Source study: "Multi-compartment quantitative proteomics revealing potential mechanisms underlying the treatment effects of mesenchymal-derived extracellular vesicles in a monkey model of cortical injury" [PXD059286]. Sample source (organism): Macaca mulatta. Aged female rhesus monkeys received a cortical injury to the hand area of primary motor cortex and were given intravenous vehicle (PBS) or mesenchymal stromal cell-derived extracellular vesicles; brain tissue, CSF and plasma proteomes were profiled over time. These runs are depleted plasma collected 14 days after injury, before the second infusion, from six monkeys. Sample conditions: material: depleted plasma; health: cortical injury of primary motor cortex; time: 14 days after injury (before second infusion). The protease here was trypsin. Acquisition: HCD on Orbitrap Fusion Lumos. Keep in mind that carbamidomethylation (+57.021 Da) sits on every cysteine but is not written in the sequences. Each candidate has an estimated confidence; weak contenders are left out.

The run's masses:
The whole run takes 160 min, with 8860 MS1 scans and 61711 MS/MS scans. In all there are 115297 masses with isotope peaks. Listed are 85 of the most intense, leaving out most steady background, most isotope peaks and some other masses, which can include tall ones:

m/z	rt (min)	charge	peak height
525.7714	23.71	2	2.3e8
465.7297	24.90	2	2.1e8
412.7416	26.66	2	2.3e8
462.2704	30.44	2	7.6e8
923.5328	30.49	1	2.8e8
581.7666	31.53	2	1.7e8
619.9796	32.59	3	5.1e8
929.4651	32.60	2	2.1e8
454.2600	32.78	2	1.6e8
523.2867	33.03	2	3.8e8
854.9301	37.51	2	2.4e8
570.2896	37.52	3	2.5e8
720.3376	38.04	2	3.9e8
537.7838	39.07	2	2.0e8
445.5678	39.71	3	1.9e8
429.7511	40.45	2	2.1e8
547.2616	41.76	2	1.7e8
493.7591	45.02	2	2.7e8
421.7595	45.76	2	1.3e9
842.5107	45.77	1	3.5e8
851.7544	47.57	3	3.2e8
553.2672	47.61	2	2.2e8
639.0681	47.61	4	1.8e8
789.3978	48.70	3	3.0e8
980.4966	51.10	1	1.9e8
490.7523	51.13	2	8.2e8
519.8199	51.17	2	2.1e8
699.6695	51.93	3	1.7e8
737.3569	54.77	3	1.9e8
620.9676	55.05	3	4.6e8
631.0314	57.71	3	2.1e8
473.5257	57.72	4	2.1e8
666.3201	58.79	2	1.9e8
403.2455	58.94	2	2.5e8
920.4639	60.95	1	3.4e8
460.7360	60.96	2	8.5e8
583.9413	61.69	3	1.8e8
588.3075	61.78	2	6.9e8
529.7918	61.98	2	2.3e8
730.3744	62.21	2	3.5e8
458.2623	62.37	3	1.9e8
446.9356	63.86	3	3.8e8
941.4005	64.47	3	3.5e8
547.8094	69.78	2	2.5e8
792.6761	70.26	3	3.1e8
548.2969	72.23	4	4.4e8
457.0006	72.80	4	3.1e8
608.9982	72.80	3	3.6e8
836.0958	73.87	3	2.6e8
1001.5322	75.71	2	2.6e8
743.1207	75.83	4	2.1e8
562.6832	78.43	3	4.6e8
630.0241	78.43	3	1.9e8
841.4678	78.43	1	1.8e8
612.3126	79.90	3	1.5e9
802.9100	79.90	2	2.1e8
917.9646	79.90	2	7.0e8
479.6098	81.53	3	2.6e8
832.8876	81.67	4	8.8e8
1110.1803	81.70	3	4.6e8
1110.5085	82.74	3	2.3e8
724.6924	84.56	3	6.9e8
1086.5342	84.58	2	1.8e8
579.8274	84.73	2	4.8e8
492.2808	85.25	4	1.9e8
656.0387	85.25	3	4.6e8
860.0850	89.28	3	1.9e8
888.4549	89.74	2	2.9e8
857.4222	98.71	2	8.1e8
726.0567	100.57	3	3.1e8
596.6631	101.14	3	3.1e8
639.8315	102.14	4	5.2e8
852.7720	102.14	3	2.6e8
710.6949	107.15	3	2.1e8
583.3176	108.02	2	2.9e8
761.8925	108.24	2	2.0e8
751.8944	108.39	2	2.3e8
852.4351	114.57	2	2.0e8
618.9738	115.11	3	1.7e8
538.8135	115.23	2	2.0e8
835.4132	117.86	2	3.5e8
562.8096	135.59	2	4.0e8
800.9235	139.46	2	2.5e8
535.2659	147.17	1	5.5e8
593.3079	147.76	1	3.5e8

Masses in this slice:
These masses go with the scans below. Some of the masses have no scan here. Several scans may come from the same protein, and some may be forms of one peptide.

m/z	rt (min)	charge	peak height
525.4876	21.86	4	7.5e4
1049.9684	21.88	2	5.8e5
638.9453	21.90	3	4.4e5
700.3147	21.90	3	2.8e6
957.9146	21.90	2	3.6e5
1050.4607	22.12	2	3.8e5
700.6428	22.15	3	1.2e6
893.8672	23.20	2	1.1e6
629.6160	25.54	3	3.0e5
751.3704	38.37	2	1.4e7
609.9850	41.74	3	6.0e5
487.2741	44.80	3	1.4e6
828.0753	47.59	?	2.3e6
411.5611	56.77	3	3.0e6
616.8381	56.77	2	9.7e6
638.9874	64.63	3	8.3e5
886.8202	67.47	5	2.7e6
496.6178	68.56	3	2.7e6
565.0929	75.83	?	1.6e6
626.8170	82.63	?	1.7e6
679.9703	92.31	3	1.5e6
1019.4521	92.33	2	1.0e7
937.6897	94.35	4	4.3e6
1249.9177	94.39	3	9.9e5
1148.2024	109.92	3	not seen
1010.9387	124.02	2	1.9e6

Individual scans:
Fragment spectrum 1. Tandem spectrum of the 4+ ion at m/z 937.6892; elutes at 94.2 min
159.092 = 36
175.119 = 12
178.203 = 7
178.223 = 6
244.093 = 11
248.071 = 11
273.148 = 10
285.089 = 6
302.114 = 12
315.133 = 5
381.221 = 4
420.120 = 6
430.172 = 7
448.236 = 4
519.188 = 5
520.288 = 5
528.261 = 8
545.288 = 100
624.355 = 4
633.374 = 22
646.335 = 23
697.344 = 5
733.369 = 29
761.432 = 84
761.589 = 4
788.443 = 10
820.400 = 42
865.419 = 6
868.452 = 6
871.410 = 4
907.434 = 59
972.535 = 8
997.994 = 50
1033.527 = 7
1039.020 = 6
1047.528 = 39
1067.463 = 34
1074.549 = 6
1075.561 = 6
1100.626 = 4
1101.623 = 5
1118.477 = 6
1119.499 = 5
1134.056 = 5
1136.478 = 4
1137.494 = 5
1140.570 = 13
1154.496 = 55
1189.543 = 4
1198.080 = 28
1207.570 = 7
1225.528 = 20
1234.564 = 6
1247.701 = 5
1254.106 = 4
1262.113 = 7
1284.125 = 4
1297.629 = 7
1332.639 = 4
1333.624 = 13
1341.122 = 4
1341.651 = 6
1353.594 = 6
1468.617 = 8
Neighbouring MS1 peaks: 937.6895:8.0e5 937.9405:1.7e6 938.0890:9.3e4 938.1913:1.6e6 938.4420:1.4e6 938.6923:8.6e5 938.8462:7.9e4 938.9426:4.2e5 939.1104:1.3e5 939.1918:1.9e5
What each peak is: 175.119 is y1 +R; 448.236 is y3 +CI; 545.288 is y4 +P; 273.148 is y4^2; 646.335 is y5 +T; 733.369 is y6 +S; 820.400 is y7 +S; 907.434 is y8 +S; 1067.463 is y9 +C; 1154.496 is y10 +S; 1225.528 is y11 +A; 1353.594 is y12 +Q; 1468.617 is y13 +D; 520.288 is b4; 633.374 is b5 +L; 761.432 is b6 +Q; 381.221 is b6^2; 972.535 is b8 +PN; 1100.626 is b9 +K; 1247.701 is b10 +F; 624.355 is b10^2; 788.443 is b14^2; 868.452 is b15^2 +C; 997.994 is b18^2 +SGD; 1047.528 is b19^2 +V; 1140.570 is b20^2 +W; 1198.080 is b21^2 +D; 1262.113 is b22^2 +Q; 1297.629 is b23^2 +A; 865.419 is b23^3; 528.261 is y4-NH3; 1136.478 is y10-H2O; 1039.020 is b19-NH3^2; 1332.639 is b24-NH3^2; 244.093 is int DQ; 248.071 is int CS; 302.114 is int WD; 315.133 is int DQA; 420.120 is int CSGD; 430.172 is int WDQ; 159.092 is imm W; 1101.623 is b9 13C
Best candidate: YRSLLQPNKFGGTICSGDVWDQASCSSSTPCIR
ID confidence: 99%
From: Complement C8 alpha chain (C8A, F6U5Q9)

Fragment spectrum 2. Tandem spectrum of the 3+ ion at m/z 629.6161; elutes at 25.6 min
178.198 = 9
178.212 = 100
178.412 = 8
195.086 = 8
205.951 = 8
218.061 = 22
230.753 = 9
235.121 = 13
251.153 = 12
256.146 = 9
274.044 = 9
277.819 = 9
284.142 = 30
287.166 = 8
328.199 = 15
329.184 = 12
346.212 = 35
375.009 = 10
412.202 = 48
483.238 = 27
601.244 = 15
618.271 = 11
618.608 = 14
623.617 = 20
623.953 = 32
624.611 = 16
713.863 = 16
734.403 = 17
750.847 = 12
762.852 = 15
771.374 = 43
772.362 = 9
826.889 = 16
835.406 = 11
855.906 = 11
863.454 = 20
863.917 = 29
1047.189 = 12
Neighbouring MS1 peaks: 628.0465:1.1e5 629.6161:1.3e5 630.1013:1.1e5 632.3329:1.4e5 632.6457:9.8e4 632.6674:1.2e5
What each peak is: 734.403 is y6; 863.454 is y7 +E; 713.863 is y11^2; 771.374 is y12^2 +D; 835.406 is y13^2 +Q; 863.917 is y14^2 +G; 218.061 is b2 +CG; 762.852 is y12-NH3^2; 826.889 is y13-NH3^2; 623.617 is precursor-H2O^3; 623.953 is precursor-NH3^3
Best candidate: CGQDFQCKETGRCLK
ID confidence: 90%
From: Complement C8 alpha chain (C8A, F6U5Q9)

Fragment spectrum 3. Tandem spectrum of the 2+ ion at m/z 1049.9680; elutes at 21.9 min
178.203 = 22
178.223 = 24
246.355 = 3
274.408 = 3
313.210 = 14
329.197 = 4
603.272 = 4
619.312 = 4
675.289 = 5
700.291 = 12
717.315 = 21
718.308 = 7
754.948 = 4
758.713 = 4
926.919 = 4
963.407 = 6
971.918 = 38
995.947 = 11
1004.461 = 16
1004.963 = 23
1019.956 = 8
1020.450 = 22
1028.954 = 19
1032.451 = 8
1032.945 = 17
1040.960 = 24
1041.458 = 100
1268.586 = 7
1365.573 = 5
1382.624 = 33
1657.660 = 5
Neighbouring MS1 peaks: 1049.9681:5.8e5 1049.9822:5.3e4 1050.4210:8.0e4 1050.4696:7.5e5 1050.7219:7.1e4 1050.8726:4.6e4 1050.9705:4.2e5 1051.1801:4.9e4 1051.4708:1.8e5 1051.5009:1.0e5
What each peak is: 329.197 is y3 +PGR; 1268.586 is y13; 1382.624 is y14 +N; 1657.660 is y16 +CD; 971.918 is y18^2 +RE; 313.210 is b2 +RR; 717.315 is b5 +ECD; 963.407 is y18-NH3^2; 700.291 is b5-NH3; 718.308 is b13-NH3^2; 1040.960 is precursor-H2O^2; 1041.458 is precursor-NH3^2
Best candidate: RRECDNPAPQNGGASCPGR
ID confidence: 90%
From: Complement C8 alpha chain (C8A, F6U5Q9)

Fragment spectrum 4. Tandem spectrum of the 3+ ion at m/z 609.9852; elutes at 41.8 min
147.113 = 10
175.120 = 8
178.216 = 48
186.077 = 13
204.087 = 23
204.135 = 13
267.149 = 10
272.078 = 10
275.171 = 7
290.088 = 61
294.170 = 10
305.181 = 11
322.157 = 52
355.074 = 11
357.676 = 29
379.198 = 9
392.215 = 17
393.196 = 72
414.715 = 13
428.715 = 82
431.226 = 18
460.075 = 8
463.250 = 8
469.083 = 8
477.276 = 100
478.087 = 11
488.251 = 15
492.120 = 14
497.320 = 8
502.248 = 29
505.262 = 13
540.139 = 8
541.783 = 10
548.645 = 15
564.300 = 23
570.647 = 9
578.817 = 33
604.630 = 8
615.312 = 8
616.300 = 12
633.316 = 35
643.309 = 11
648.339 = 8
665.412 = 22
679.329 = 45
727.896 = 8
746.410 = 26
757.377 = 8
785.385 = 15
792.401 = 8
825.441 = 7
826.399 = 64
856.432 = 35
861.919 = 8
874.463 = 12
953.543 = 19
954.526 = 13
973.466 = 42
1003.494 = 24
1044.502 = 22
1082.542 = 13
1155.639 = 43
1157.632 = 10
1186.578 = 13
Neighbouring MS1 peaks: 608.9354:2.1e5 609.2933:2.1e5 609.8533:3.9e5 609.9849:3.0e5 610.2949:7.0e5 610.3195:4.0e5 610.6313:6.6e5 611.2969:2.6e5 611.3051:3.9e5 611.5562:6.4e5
What each peak is: 147.113 is y1 +K; 275.171 is y3 +GA; 505.262 is y5 +TE; 633.316 is y6 +Q; 746.410 is y7 +I; 874.463 is y8 +Q; 1003.494 is y9 +E; 502.248 is y9^2; 497.320 is b5; 665.412 is b7 +PA; 825.441 is b8 +C; 1082.542 is b10 +EQ; 541.783 is b10^2; 615.312 is y6-H2O; 616.300 is y6-NH3
Best candidate: LGRLGPACEQIQTEGAK
ID confidence: 98%
From: Complement C8 alpha chain (C8A, F6U5Q9)
Likely co-fragmented peptide: HRHPDAAAFFDTASTGK [z=3] - 204.135 is y2; 294.170 is b2; 305.181 is y3; 392.215 is y4; 431.226 is b3; 463.250 is y5; 564.300 is y6; 643.309 is b5; 679.329 is y7; 785.385 is b7; 826.399 is y8; 973.466 is y9; 1044.502 is y10; 1186.578 is y12

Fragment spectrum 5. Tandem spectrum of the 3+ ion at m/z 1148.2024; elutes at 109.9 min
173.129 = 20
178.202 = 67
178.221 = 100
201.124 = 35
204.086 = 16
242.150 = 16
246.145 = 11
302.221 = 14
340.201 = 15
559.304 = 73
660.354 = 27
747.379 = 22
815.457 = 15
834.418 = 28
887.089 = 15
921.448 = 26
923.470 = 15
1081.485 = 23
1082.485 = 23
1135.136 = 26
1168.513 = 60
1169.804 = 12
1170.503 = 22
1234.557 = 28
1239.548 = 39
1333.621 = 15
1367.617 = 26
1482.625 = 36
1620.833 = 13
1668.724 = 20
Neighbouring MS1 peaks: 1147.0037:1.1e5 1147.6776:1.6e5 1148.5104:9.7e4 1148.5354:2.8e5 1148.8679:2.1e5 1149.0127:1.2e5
What each peak is: 302.221 is y2 +IR(me); 559.304 is y4 +PC; 660.354 is y5 +T; 747.379 is y6 +S; 834.418 is y7 +S; 921.448 is y8 +S; 1081.485 is y9 +C; 1168.513 is y10 +S; 1239.548 is y11 +A; 1367.617 is y12 +Q; 1482.625 is y13 +D; 1668.724 is y14 +W; 201.124 is b2 +SL; 173.129 is a2; 242.150 is int LQ; 340.201 is int PNK; 1082.485 is y9 13C
Best candidate: SLLQPNKFGGTICSGDVWDQASCSSSTPCIR(me)
ID confidence: 40%
Also possible: other [60%]
From: Complement C8 alpha chain (C8A, F6U5Q9), if the peptide is right

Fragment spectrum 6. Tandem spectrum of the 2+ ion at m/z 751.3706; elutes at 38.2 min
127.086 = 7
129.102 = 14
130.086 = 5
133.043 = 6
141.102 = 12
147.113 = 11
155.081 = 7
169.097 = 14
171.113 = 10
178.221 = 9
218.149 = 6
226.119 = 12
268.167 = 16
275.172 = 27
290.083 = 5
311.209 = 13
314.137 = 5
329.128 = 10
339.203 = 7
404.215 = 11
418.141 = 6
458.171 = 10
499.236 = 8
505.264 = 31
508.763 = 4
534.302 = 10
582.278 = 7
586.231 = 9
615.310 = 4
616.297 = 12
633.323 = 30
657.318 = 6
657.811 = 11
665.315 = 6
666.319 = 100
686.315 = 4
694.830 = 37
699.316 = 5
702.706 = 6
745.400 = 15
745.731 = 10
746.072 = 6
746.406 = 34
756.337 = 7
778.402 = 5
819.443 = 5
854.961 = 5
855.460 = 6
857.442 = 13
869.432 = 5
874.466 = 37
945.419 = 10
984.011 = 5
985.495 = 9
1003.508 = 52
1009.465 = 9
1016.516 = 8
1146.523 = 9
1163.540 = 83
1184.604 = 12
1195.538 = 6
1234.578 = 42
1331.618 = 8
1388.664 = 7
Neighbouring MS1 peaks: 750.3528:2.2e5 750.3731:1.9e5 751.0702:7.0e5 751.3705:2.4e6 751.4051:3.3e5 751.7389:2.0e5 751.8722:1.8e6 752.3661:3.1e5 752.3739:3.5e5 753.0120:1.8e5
Compared with scan 4, this peptide measures about 326.21 Da lighter. Recurring here: scan 4's y1, y3, y5, y6, y7, y8 and y9. Moved by the same mass: scan 4's b5 to 171.113 (b2 here), b7 to 339.203 (b4 here), b8 to 499.236 (b5 here), b10 to 756.337 (b7 here).
What each peak is: 147.113 is y1 +K; 218.149 is y2 +A; 275.172 is y3 +G; 404.215 is y4 +E; 505.264 is y5 +T; 633.323 is y6 +Q; 746.406 is y7 +I; 874.466 is y8 +Q; 1003.508 is y9 +E; 1163.540 is y10 +C; 582.278 is y10^2; 1234.578 is y11 +A; 666.319 is y12^2 +P; 1388.664 is y13 +G; 694.830 is y13^2; 171.113 is b2 +LG; 268.167 is b3 +P; 339.203 is b4 +A; 499.236 is b5 +C; 756.337 is b7 +EQ; 129.102 is y1-H2O; 130.086 is y1-NH3; 615.310 is y6-H2O; 616.297 is y6-NH3; 857.442 is y8-NH3; 985.495 is y9-H2O; 1146.523 is y10-NH3; 657.318 is y12-H2O^2; 657.811 is y12-NH3^2; 686.315 is y13-NH3^2; 311.209 is a4; 127.086 is int GP-CO; 141.102 is int PA-CO; 155.081 is int GP; 169.097 is int PA; 226.119 is int GPA; 290.083 is int CE; 329.128 is int PAC; 418.141 is int CEQ; 458.171 is int PACE; 586.231 is int PACEQ; 699.316 is int PACEQI; 133.043 is imm C(cam)
Best candidate: LGPACEQIQTEGAK
ID confidence: 99%
From: Complement C8 alpha chain (C8A, F6U5Q9)

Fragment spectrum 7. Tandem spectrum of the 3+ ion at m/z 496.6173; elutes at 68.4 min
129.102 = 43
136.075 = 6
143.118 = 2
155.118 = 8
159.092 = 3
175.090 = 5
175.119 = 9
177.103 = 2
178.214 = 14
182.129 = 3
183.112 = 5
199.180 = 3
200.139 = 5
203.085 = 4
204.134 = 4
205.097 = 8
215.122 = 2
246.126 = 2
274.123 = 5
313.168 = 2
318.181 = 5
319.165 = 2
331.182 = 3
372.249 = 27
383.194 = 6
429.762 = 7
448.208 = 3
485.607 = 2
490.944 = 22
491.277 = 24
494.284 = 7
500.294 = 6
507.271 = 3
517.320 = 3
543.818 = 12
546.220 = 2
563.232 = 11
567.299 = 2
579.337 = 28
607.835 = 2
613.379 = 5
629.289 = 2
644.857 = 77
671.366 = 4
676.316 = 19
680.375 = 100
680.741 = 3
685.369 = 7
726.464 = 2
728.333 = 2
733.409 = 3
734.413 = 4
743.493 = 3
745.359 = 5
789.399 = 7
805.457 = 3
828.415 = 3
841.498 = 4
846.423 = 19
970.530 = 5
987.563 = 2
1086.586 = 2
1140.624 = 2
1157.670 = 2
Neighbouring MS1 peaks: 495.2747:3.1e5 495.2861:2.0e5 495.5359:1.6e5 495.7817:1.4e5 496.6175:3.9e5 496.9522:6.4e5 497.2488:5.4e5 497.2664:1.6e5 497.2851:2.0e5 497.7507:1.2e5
What each peak is: 175.119 is y1 +R; 517.320 is y4 +SRV; 743.493 is y6 +II; 372.249 is y6^2; 429.762 is y7^2 +D; 987.563 is y8 +E; 494.284 is y8^2; 543.818 is y9^2 +V; 1157.670 is y10 +A; 579.337 is y10^2; 644.857 is y11^2 +M; 680.375 is y12^2 +A; 200.139 is b2 +KA; 331.182 is b3 +M; 745.359 is b7; 607.835 is b11^2; 500.294 is y4-NH3; 613.379 is y5-NH3; 726.464 is y6-NH3; 841.498 is y7-NH3; 970.530 is y8-NH3; 1140.624 is y10-NH3; 671.366 is y12-H2O^2; 182.129 is b2-H2O; 183.112 is b2-NH3; 313.168 is b3-H2O; 728.333 is b7-NH3; 490.944 is precursor-NH3^3; 175.090 is int AM-CO; 203.085 is int AM; 274.123 is int AMA; 491.277 is precursor-NH3^3 13C
Best candidate: KAMAVEDIISRVR
ID confidence: 99%
From: Complement C8 alpha chain (C8A, F6U5Q9)
Likely co-fragmented peptide: FGLLDEDGK [z=2] - 204.134 is y2; 205.097 is b2; 318.181 is b3; 319.165 is y3; 448.208 is y4; 563.232 is y5; 676.316 is y6; 789.399 is y7; 846.423 is y8

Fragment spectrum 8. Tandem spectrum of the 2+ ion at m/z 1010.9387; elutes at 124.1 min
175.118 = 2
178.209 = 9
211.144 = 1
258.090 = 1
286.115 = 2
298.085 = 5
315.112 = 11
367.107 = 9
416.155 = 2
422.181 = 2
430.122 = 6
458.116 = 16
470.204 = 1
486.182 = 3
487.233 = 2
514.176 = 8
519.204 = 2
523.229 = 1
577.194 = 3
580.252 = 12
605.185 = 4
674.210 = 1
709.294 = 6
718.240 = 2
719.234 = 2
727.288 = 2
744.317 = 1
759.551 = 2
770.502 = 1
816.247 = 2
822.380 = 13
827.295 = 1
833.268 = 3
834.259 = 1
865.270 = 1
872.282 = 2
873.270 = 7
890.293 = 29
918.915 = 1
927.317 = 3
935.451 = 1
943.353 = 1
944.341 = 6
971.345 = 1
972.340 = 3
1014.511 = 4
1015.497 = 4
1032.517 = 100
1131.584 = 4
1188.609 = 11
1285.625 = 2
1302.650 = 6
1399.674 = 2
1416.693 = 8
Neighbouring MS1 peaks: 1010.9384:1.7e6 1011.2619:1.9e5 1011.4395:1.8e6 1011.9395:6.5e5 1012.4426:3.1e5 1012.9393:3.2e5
What each peak is: no ion series assigned
Best candidate: no confident match

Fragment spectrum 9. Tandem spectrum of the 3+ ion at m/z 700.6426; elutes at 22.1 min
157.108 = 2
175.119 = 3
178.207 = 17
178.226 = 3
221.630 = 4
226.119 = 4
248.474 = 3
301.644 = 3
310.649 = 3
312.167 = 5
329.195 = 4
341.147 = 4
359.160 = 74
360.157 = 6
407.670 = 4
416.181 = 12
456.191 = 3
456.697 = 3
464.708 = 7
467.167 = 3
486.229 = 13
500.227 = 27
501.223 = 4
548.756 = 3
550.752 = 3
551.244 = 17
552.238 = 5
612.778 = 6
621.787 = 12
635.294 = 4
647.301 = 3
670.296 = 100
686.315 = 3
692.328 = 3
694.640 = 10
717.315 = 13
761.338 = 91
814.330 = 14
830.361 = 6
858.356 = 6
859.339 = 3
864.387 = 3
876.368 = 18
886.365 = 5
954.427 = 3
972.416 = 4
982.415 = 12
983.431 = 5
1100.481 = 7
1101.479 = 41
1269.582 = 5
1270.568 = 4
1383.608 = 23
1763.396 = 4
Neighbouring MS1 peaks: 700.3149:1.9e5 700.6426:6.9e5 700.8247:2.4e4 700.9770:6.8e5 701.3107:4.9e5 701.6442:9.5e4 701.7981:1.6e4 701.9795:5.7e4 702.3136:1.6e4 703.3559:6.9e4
Relative to scan 3, this peptide measures about 0.98 Da heavier. Recurring here: that scan's b5 and y3. Shifted by that mass, divided by the ion's charge: that scan's y13 to 1269.582, y14 to 1383.608, y18^2 to 972.416.
What each peak is: 175.119 is y1 +R; 329.195 is y3 +PG; 647.301 is y6 +ASC; 761.338 is y8 +GG; 876.368 is y9 +N(deam); 1101.479 is y11 +PQ; 551.244 is y11^2; 1269.582 is y13 +PA; 635.294 is y13^2; 1383.608 is y14 +N; 972.416 is y18^2; 157.108 is b2^2 +RR; 221.630 is b3^2 +E; 301.644 is b4^2 +C; 717.315 is b5 +D; 359.160 is b5^2; 416.181 is b6^2 +N; 464.708 is b7^2 +P; 500.227 is b8^2 +A; 548.756 is b9^2 +P; 612.778 is b10^2 +Q; 670.296 is b11^2 +N(deam); 886.365 is b16^2; 312.167 is y3-NH3; 686.315 is y7-H2O; 858.356 is y9-H2O; 859.339 is y9-NH3; 814.330 is b6-NH3; 407.670 is b6-NH3^2; 456.191 is b7-NH3^2; 982.415 is b8-NH3; 694.640 is precursor-H2O^3; 226.119 is int PQ; 341.147 is int PQN(deam)
Best candidate: RRECDNPAPQN(deam)GGASCPGR
ID confidence: 99%
From: Complement C8 alpha chain (C8A, F6U5Q9)

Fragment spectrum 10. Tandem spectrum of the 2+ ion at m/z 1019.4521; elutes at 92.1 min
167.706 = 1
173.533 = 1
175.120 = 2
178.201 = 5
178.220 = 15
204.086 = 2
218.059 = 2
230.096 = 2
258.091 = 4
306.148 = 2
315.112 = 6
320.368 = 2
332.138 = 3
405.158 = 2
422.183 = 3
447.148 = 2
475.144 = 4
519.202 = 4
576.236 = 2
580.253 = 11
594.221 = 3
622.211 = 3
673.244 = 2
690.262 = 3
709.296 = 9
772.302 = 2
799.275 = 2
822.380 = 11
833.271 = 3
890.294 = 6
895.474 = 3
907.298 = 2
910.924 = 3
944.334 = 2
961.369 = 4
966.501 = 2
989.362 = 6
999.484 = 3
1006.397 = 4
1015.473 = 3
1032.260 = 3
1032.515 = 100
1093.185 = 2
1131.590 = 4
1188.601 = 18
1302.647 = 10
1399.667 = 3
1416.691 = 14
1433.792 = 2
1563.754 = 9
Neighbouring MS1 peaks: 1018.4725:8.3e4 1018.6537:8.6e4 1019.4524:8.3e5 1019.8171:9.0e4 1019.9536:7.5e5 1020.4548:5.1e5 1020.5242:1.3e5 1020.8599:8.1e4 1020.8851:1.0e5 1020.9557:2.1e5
What each peak is: 175.120 is y1 +R; 422.183 is y3 +SC; 580.253 is y5 +GT; 709.296 is y6 +E; 822.380 is y7 +L; 1032.515 is y9 +PI; 1131.590 is y10 +V; 1188.601 is y11 +G; 1302.647 is y12 +N; 1416.691 is y13 +N; 1563.754 is y14 +F; 910.924 is y16^2 +PC; 218.059 is b2 +CG; 315.112 is b3 +P; 475.144 is b4 +C; 622.211 is b5 +F; 1006.397 is b9; 405.158 is y3-NH3; 1399.667 is y13-NH3; 833.271 is b7-NH3; 890.294 is b8-NH3; 989.362 is b9-NH3; 447.148 is a4; 594.221 is a5; 230.096 is int PC-CO; 258.091 is int PC; 519.202 is int PCFN
Best candidate: CGPCFNNGVPILEGTSCR
ID confidence: 99%
From: Complement C8 alpha chain (C8A, F6U5Q9)

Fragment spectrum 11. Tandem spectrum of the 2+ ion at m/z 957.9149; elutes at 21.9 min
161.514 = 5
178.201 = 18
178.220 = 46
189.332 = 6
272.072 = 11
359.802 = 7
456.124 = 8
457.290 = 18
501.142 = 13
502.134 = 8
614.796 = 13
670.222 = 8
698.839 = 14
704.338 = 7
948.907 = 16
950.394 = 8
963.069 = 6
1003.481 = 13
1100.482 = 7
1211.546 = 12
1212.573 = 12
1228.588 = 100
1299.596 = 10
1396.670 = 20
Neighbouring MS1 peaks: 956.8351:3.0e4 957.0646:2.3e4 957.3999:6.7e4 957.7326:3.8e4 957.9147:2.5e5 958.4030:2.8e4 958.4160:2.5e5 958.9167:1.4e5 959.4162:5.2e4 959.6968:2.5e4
What each peak is: 457.290 is y4; 704.338 is y6 +SC; 1003.481 is y10; 1228.588 is y12 +PQ; 614.796 is y12^2; 1396.670 is y14 +PA; 698.839 is y14^2; 1211.546 is y12-NH3; 272.072 is b2-H2O; 501.142 is b4-H2O; 670.222 is b6-NH3; 948.907 is precursor-H2O^2
Best candidate: ECDNPAPQNGGASCPGRK
ID confidence: 90%
From: Complement C8 alpha chain (C8A, F6U5Q9)

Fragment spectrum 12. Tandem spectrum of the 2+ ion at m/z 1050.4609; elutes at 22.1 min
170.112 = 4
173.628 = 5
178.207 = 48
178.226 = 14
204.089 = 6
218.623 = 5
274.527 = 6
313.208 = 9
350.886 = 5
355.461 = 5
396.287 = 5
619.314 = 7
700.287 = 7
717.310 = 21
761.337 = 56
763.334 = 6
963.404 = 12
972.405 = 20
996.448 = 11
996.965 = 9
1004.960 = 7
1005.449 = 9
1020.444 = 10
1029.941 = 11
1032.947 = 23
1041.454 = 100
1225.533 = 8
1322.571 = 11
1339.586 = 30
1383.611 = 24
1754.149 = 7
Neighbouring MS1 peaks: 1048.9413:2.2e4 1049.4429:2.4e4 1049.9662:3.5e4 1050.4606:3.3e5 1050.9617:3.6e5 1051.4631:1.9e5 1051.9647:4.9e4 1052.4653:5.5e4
The same neutral mass as scan 9, at another charge and at about the same time. The peaks in common include that scan's b5, y8, y14 and y18^2.
What each peak is: 761.337 is y8; 1383.611 is y14; 972.405 is y18^2; 313.208 is b2 +RR; 717.310 is b5 +ECD; 1339.586 is b11; 963.404 is b18^2; 700.287 is b5-NH3; 1041.454 is precursor-H2O^2
Best candidate: RRECDNPAPQN(deam)GGASCPGR
ID confidence: 70%
Also possible: other [30%]
From: Complement C8 alpha chain (C8A, F6U5Q9), if the peptide is right

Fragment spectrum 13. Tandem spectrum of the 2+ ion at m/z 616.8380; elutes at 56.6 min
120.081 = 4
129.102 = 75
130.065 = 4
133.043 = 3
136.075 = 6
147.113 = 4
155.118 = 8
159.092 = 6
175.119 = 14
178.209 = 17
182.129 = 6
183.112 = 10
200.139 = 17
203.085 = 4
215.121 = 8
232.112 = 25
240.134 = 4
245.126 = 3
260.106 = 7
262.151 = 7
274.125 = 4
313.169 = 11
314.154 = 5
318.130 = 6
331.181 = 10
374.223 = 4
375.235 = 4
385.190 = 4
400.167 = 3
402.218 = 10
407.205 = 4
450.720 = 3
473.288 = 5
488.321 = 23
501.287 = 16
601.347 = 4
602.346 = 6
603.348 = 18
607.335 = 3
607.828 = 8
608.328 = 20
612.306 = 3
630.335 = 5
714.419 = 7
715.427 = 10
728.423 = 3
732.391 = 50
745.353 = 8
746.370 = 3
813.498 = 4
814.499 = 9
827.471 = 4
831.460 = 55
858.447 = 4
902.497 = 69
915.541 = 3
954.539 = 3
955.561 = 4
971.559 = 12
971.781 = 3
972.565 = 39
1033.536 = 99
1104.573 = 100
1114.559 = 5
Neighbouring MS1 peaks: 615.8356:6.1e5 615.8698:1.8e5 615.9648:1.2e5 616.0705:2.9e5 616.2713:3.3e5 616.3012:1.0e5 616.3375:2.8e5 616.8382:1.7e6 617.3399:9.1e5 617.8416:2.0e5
Compared with scan 7, the neutral mass is about 255.17 Da lighter. The peaks in common include scan 7's b2, b3, b7 and y1. Shifted by that mass: scan 7's y4 to 262.151 (y2 here), y6 to 488.321 (y4 here), y8 to 732.391 (y6 here), y10 to 902.497 (y8 here).
What each peak is: 175.119 is y1 +R; 262.151 is y2 +S; 375.235 is y3 +I; 488.321 is y4 +I; 603.348 is y5 +D; 732.391 is y6 +E; 831.460 is y7 +V; 902.497 is y8 +A; 1033.536 is y9 +M; 1104.573 is y10 +A; 200.139 is b2 +KA; 331.181 is b3 +M; 402.218 is b4 +A; 501.287 is b5 +V; 630.335 is b6 +E; 745.353 is b7 +D; 858.447 is b8 +I; 245.126 is y2-NH3; 182.129 is b2-H2O; 183.112 is b2-NH3; 313.169 is b3-H2O; 314.154 is b3-NH3; 385.190 is b4-NH3; 374.223 is a4; 473.288 is a5; 607.828 is precursor-H2O^2; 608.328 is precursor-NH3^2; 203.085 is int AM; 274.125 is int AMA
Best candidate: KAMAVEDIISR
ID confidence: 99%
From: Complement C8 alpha chain (C8A, F6U5Q9)

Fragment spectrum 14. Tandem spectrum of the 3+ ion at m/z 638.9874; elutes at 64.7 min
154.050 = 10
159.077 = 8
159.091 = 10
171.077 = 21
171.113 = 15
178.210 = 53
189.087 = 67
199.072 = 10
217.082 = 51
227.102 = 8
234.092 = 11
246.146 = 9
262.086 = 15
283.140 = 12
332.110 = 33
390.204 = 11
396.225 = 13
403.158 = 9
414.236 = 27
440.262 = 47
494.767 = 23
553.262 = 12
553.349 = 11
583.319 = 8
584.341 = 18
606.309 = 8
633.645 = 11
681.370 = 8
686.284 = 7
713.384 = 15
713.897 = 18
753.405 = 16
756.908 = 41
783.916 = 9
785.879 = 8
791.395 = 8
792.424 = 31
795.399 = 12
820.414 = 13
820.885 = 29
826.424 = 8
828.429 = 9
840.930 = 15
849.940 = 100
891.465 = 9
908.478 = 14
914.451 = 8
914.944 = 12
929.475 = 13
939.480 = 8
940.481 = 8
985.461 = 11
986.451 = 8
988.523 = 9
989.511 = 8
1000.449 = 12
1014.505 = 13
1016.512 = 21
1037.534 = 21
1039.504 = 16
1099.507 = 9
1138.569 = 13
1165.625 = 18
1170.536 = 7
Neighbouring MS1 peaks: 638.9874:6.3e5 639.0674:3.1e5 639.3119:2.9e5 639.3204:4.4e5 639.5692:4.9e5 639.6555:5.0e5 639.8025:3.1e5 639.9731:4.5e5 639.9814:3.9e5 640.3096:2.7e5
What each peak is: 390.204 is y3 +NEK; 553.262 is y4 +Y; 681.370 is y5 +K; 795.399 is y6 +N; 908.478 is y7 +L; 1037.534 is y8 +E; 1165.625 is y9 +K; 583.319 is y9^2; 713.384 is y11^2 +FL; 756.908 is y12^2 +S; 792.424 is y13^2 +A; 849.940 is y14^2 +D; 914.451 is y15^2 +E; 217.082 is b2 +SE; 332.110 is b3 +D; 820.414 is b14^2; 891.465 is y7-NH3; 783.916 is y13-NH3^2; 840.930 is y14-H2O^2; 199.072 is b2-H2O; 189.087 is a2; 159.077 is int AS
Best candidate: SEDASFLKELNKYNEK
ID confidence: 99%
From: Complement C8 alpha chain (C8A, F6U5Q9)

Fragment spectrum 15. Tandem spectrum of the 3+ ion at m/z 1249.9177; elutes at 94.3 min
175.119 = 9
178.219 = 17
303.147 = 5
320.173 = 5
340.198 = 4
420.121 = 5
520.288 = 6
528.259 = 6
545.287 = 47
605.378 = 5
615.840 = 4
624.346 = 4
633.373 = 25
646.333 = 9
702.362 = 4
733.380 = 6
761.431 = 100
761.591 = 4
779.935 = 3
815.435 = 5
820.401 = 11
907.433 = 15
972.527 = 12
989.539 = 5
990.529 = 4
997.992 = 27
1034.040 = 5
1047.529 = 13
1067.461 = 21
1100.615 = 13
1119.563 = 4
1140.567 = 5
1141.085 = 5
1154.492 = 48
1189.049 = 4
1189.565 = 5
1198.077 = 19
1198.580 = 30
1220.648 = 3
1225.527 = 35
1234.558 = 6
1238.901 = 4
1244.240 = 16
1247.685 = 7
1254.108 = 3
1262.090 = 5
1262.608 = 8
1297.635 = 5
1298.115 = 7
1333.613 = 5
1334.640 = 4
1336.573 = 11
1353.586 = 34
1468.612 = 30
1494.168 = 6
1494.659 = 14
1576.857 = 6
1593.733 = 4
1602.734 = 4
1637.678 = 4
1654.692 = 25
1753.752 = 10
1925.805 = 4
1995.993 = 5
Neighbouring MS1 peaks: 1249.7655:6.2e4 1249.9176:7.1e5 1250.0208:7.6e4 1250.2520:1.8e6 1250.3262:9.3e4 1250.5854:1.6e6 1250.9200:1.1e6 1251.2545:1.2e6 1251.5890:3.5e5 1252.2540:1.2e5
Same neutral mass as scan 1, in a different charge state and at about the same time. Recurring here: scan 1's y5, y7, y8, y9, y10, y11, y12 and y13.
What each peak is: 175.119 is y1 +R; 545.287 is y4 +PCI; 646.333 is y5 +T; 820.401 is y7 +SS; 907.433 is y8 +S; 1067.461 is y9 +C; 1154.492 is y10 +S; 1225.527 is y11 +A; 1353.586 is y12 +Q; 1468.612 is y13 +D; 1654.692 is y14 +W; 1753.752 is y15 +V; 1925.805 is y17 +GD; 1494.168 is y27^2; 320.173 is b2 +YR; 520.288 is b4 +SL; 633.373 is b5 +L; 761.431 is b6 +Q; 972.527 is b8 +PN; 1100.615 is b9 +K; 1247.685 is b10 +F; 624.346 is b10^2; 997.992 is b18^2; 1047.529 is b19^2 +V; 1140.567 is b20^2 +W; 1198.077 is b21^2 +D; 1262.090 is b22^2 +Q; 1297.635 is b23^2 +A; 528.259 is y4-NH3; 1336.573 is y12-NH3; 1637.678 is y14-NH3; 303.147 is b2-NH3; 615.840 is b10-NH3^2; 1189.565 is b21-NH3^2; 1593.733 is b29-NH3^2; 605.378 is a5; 1244.240 is precursor-NH3^3; 340.198 is int PNK; 420.121 is int CSGD; 1198.580 is b21^2 13C; 1494.659 is y27^2 13C
Best candidate: YRSLLQPNKFGGTICSGDVWDQASCSSSTPCIR
ID confidence: 99%
From: Complement C8 alpha chain (C8A, F6U5Q9)

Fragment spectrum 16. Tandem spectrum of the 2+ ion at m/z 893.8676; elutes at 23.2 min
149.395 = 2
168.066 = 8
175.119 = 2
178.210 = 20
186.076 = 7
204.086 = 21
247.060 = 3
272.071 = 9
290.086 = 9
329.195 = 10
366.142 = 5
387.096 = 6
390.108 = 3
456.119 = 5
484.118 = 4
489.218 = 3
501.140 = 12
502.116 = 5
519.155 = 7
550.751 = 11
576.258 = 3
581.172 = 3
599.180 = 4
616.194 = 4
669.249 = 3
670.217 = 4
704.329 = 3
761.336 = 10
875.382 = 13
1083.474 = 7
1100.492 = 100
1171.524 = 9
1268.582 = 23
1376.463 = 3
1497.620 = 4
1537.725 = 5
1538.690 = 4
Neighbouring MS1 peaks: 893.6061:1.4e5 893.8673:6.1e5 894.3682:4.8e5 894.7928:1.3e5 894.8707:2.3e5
Against scan 11, this peptide measures about 128.09 Da lighter. Moved by the same mass, divided by the ion's charge: that scan's y4 to 329.195 (y3 here), y10 to 875.382 (y9 here), y12 to 1100.492 (y11 here), y12^2 to 550.751 (y11^2 here), y14 to 1268.582 (y13 here).
What each peak is: 175.119 is y1 +R; 329.195 is y3 +PG; 489.218 is y4 +C; 576.258 is y5 +S; 761.336 is y8 +GGA; 875.382 is y9 +N; 1100.492 is y11 +PQ; 550.751 is y11^2; 1171.524 is y12 +A; 1268.582 is y13 +P; 1497.620 is y15 +DN; 290.086 is b2 +EC; 519.155 is b4 +DN; 616.194 is b5 +P; 1083.474 is y11-NH3; 272.071 is b2-H2O; 387.096 is b3-H2O; 501.140 is b4-H2O; 502.116 is b4-NH3; 599.180 is b5-NH3; 670.217 is b6-NH3; 390.108 is int CDN
Best candidate: ECDNPAPQNGGASCPGR
ID confidence: 99%
From: Complement C8 alpha chain (C8A, F6U5Q9)

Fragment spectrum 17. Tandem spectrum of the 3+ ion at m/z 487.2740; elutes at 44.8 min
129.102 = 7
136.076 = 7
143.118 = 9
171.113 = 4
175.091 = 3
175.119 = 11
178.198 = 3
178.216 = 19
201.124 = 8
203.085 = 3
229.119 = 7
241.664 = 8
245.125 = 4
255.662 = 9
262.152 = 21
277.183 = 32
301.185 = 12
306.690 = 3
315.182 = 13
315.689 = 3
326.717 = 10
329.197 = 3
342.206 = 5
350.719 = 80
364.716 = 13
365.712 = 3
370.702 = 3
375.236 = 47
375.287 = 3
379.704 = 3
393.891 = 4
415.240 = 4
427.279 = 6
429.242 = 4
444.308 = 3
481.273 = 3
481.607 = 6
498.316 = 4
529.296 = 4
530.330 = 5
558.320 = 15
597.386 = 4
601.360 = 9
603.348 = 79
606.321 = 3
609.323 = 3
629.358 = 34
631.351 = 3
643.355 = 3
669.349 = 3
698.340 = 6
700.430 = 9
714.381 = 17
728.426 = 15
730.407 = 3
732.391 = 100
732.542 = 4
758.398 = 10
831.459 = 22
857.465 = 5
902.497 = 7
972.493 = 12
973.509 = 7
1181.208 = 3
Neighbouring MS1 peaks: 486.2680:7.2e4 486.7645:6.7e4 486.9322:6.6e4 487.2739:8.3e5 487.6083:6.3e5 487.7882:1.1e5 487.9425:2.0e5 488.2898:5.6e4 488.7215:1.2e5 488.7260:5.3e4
Against scan 13, the neutral mass is about 227.14 Da heavier. The peaks in common include that scan's y1, y2, y3, y5, y6, y7 and y8. Shifted by that mass: that scan's b2 to 427.279 (b4 here), b3 to 558.320 (b5 here), b4 to 629.358 (b6 here), b5 to 728.426 (b7 here), b6 to 857.465 (b8 here).
What each peak is: 175.119 is y1 +R; 262.152 is y2 +S; 375.236 is y3 +I; 603.348 is y5 +DI; 732.391 is y6 +E; 831.459 is y7 +V; 902.497 is y8 +A; 427.279 is b4; 558.320 is b5 +M; 629.358 is b6 +A; 315.182 is b6^2; 728.426 is b7 +V; 364.716 is b7^2; 857.465 is b8 +E; 429.242 is b8^2; 972.493 is b9 +D; 643.355 is b12^2 +IIS; 245.125 is y2-NH3; 714.381 is y6-H2O; 601.360 is a6; 700.430 is a7; 481.273 is precursor-H2O^3; 730.407 is precursor^2; 143.118 is int AV-CO; 171.113 is int AV; 175.091 is int AM-CO; 201.124 is int IS; 203.085 is int AM; 229.119 is int VE; 342.206 is int DII
Best candidate: ARKAMAVEDIISR
ID confidence: 99%
From: Complement C8 alpha chain (C8A, F6U5Q9)

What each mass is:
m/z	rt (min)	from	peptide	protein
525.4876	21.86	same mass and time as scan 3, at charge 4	RRECDNPAPQNGGASCPGR	C8A
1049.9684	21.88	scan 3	RRECDNPAPQNGGASCPGR	C8A
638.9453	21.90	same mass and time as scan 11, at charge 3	ECDNPAPQNGGASCPGRK	C8A
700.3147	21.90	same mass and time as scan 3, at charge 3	RRECDNPAPQNGGASCPGR	C8A
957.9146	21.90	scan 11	ECDNPAPQNGGASCPGRK	C8A
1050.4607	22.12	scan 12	RRECDNPAPQN(deam)GGASCPGR (uncertain)	C8A, if the peptide is right
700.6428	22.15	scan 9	RRECDNPAPQN(deam)GGASCPGR	C8A
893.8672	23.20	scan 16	ECDNPAPQNGGASCPGR	C8A
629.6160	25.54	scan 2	CGQDFQCKETGRCLK	C8A
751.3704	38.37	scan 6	LGPACEQIQTEGAK	C8A
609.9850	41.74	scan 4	LGRLGPACEQIQTEGAK	C8A
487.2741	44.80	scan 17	ARKAMAVEDIISR	C8A
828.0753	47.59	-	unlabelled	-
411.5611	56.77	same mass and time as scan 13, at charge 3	KAMAVEDIISR	C8A
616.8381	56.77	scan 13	KAMAVEDIISR	C8A
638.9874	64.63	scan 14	SEDASFLKELNKYNEK	C8A
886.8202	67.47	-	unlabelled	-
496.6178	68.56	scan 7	KAMAVEDIISRVR	C8A
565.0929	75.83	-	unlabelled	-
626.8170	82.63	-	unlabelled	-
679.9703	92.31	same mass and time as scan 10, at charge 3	CGPCFNNGVPILEGTSCR	C8A
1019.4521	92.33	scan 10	CGPCFNNGVPILEGTSCR	C8A
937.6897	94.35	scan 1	YRSLLQPNKFGGTICSGDVWDQASCSSSTPCIR	C8A
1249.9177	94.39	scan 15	YRSLLQPNKFGGTICSGDVWDQASCSSSTPCIR	C8A
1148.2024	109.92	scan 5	SLLQPNKFGGTICSGDVWDQASCSSSTPCIR(me) (only a guess)	C8A, if the peptide is right
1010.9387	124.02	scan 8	unlabelled	-

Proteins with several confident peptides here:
- Scans 1, 2, 3, 4, 6, 7, 9, 10, 11, 13, 14, 15, 16 and 17: 12 peptides of Complement C8 alpha chain (C8A, F6U5Q9). These scans cover residues 60-92, 96-110, 270-285, 410-424, 499-516, 521-537 and 559-578 of its 584 residues. Scans 5 and 12 may belong here too.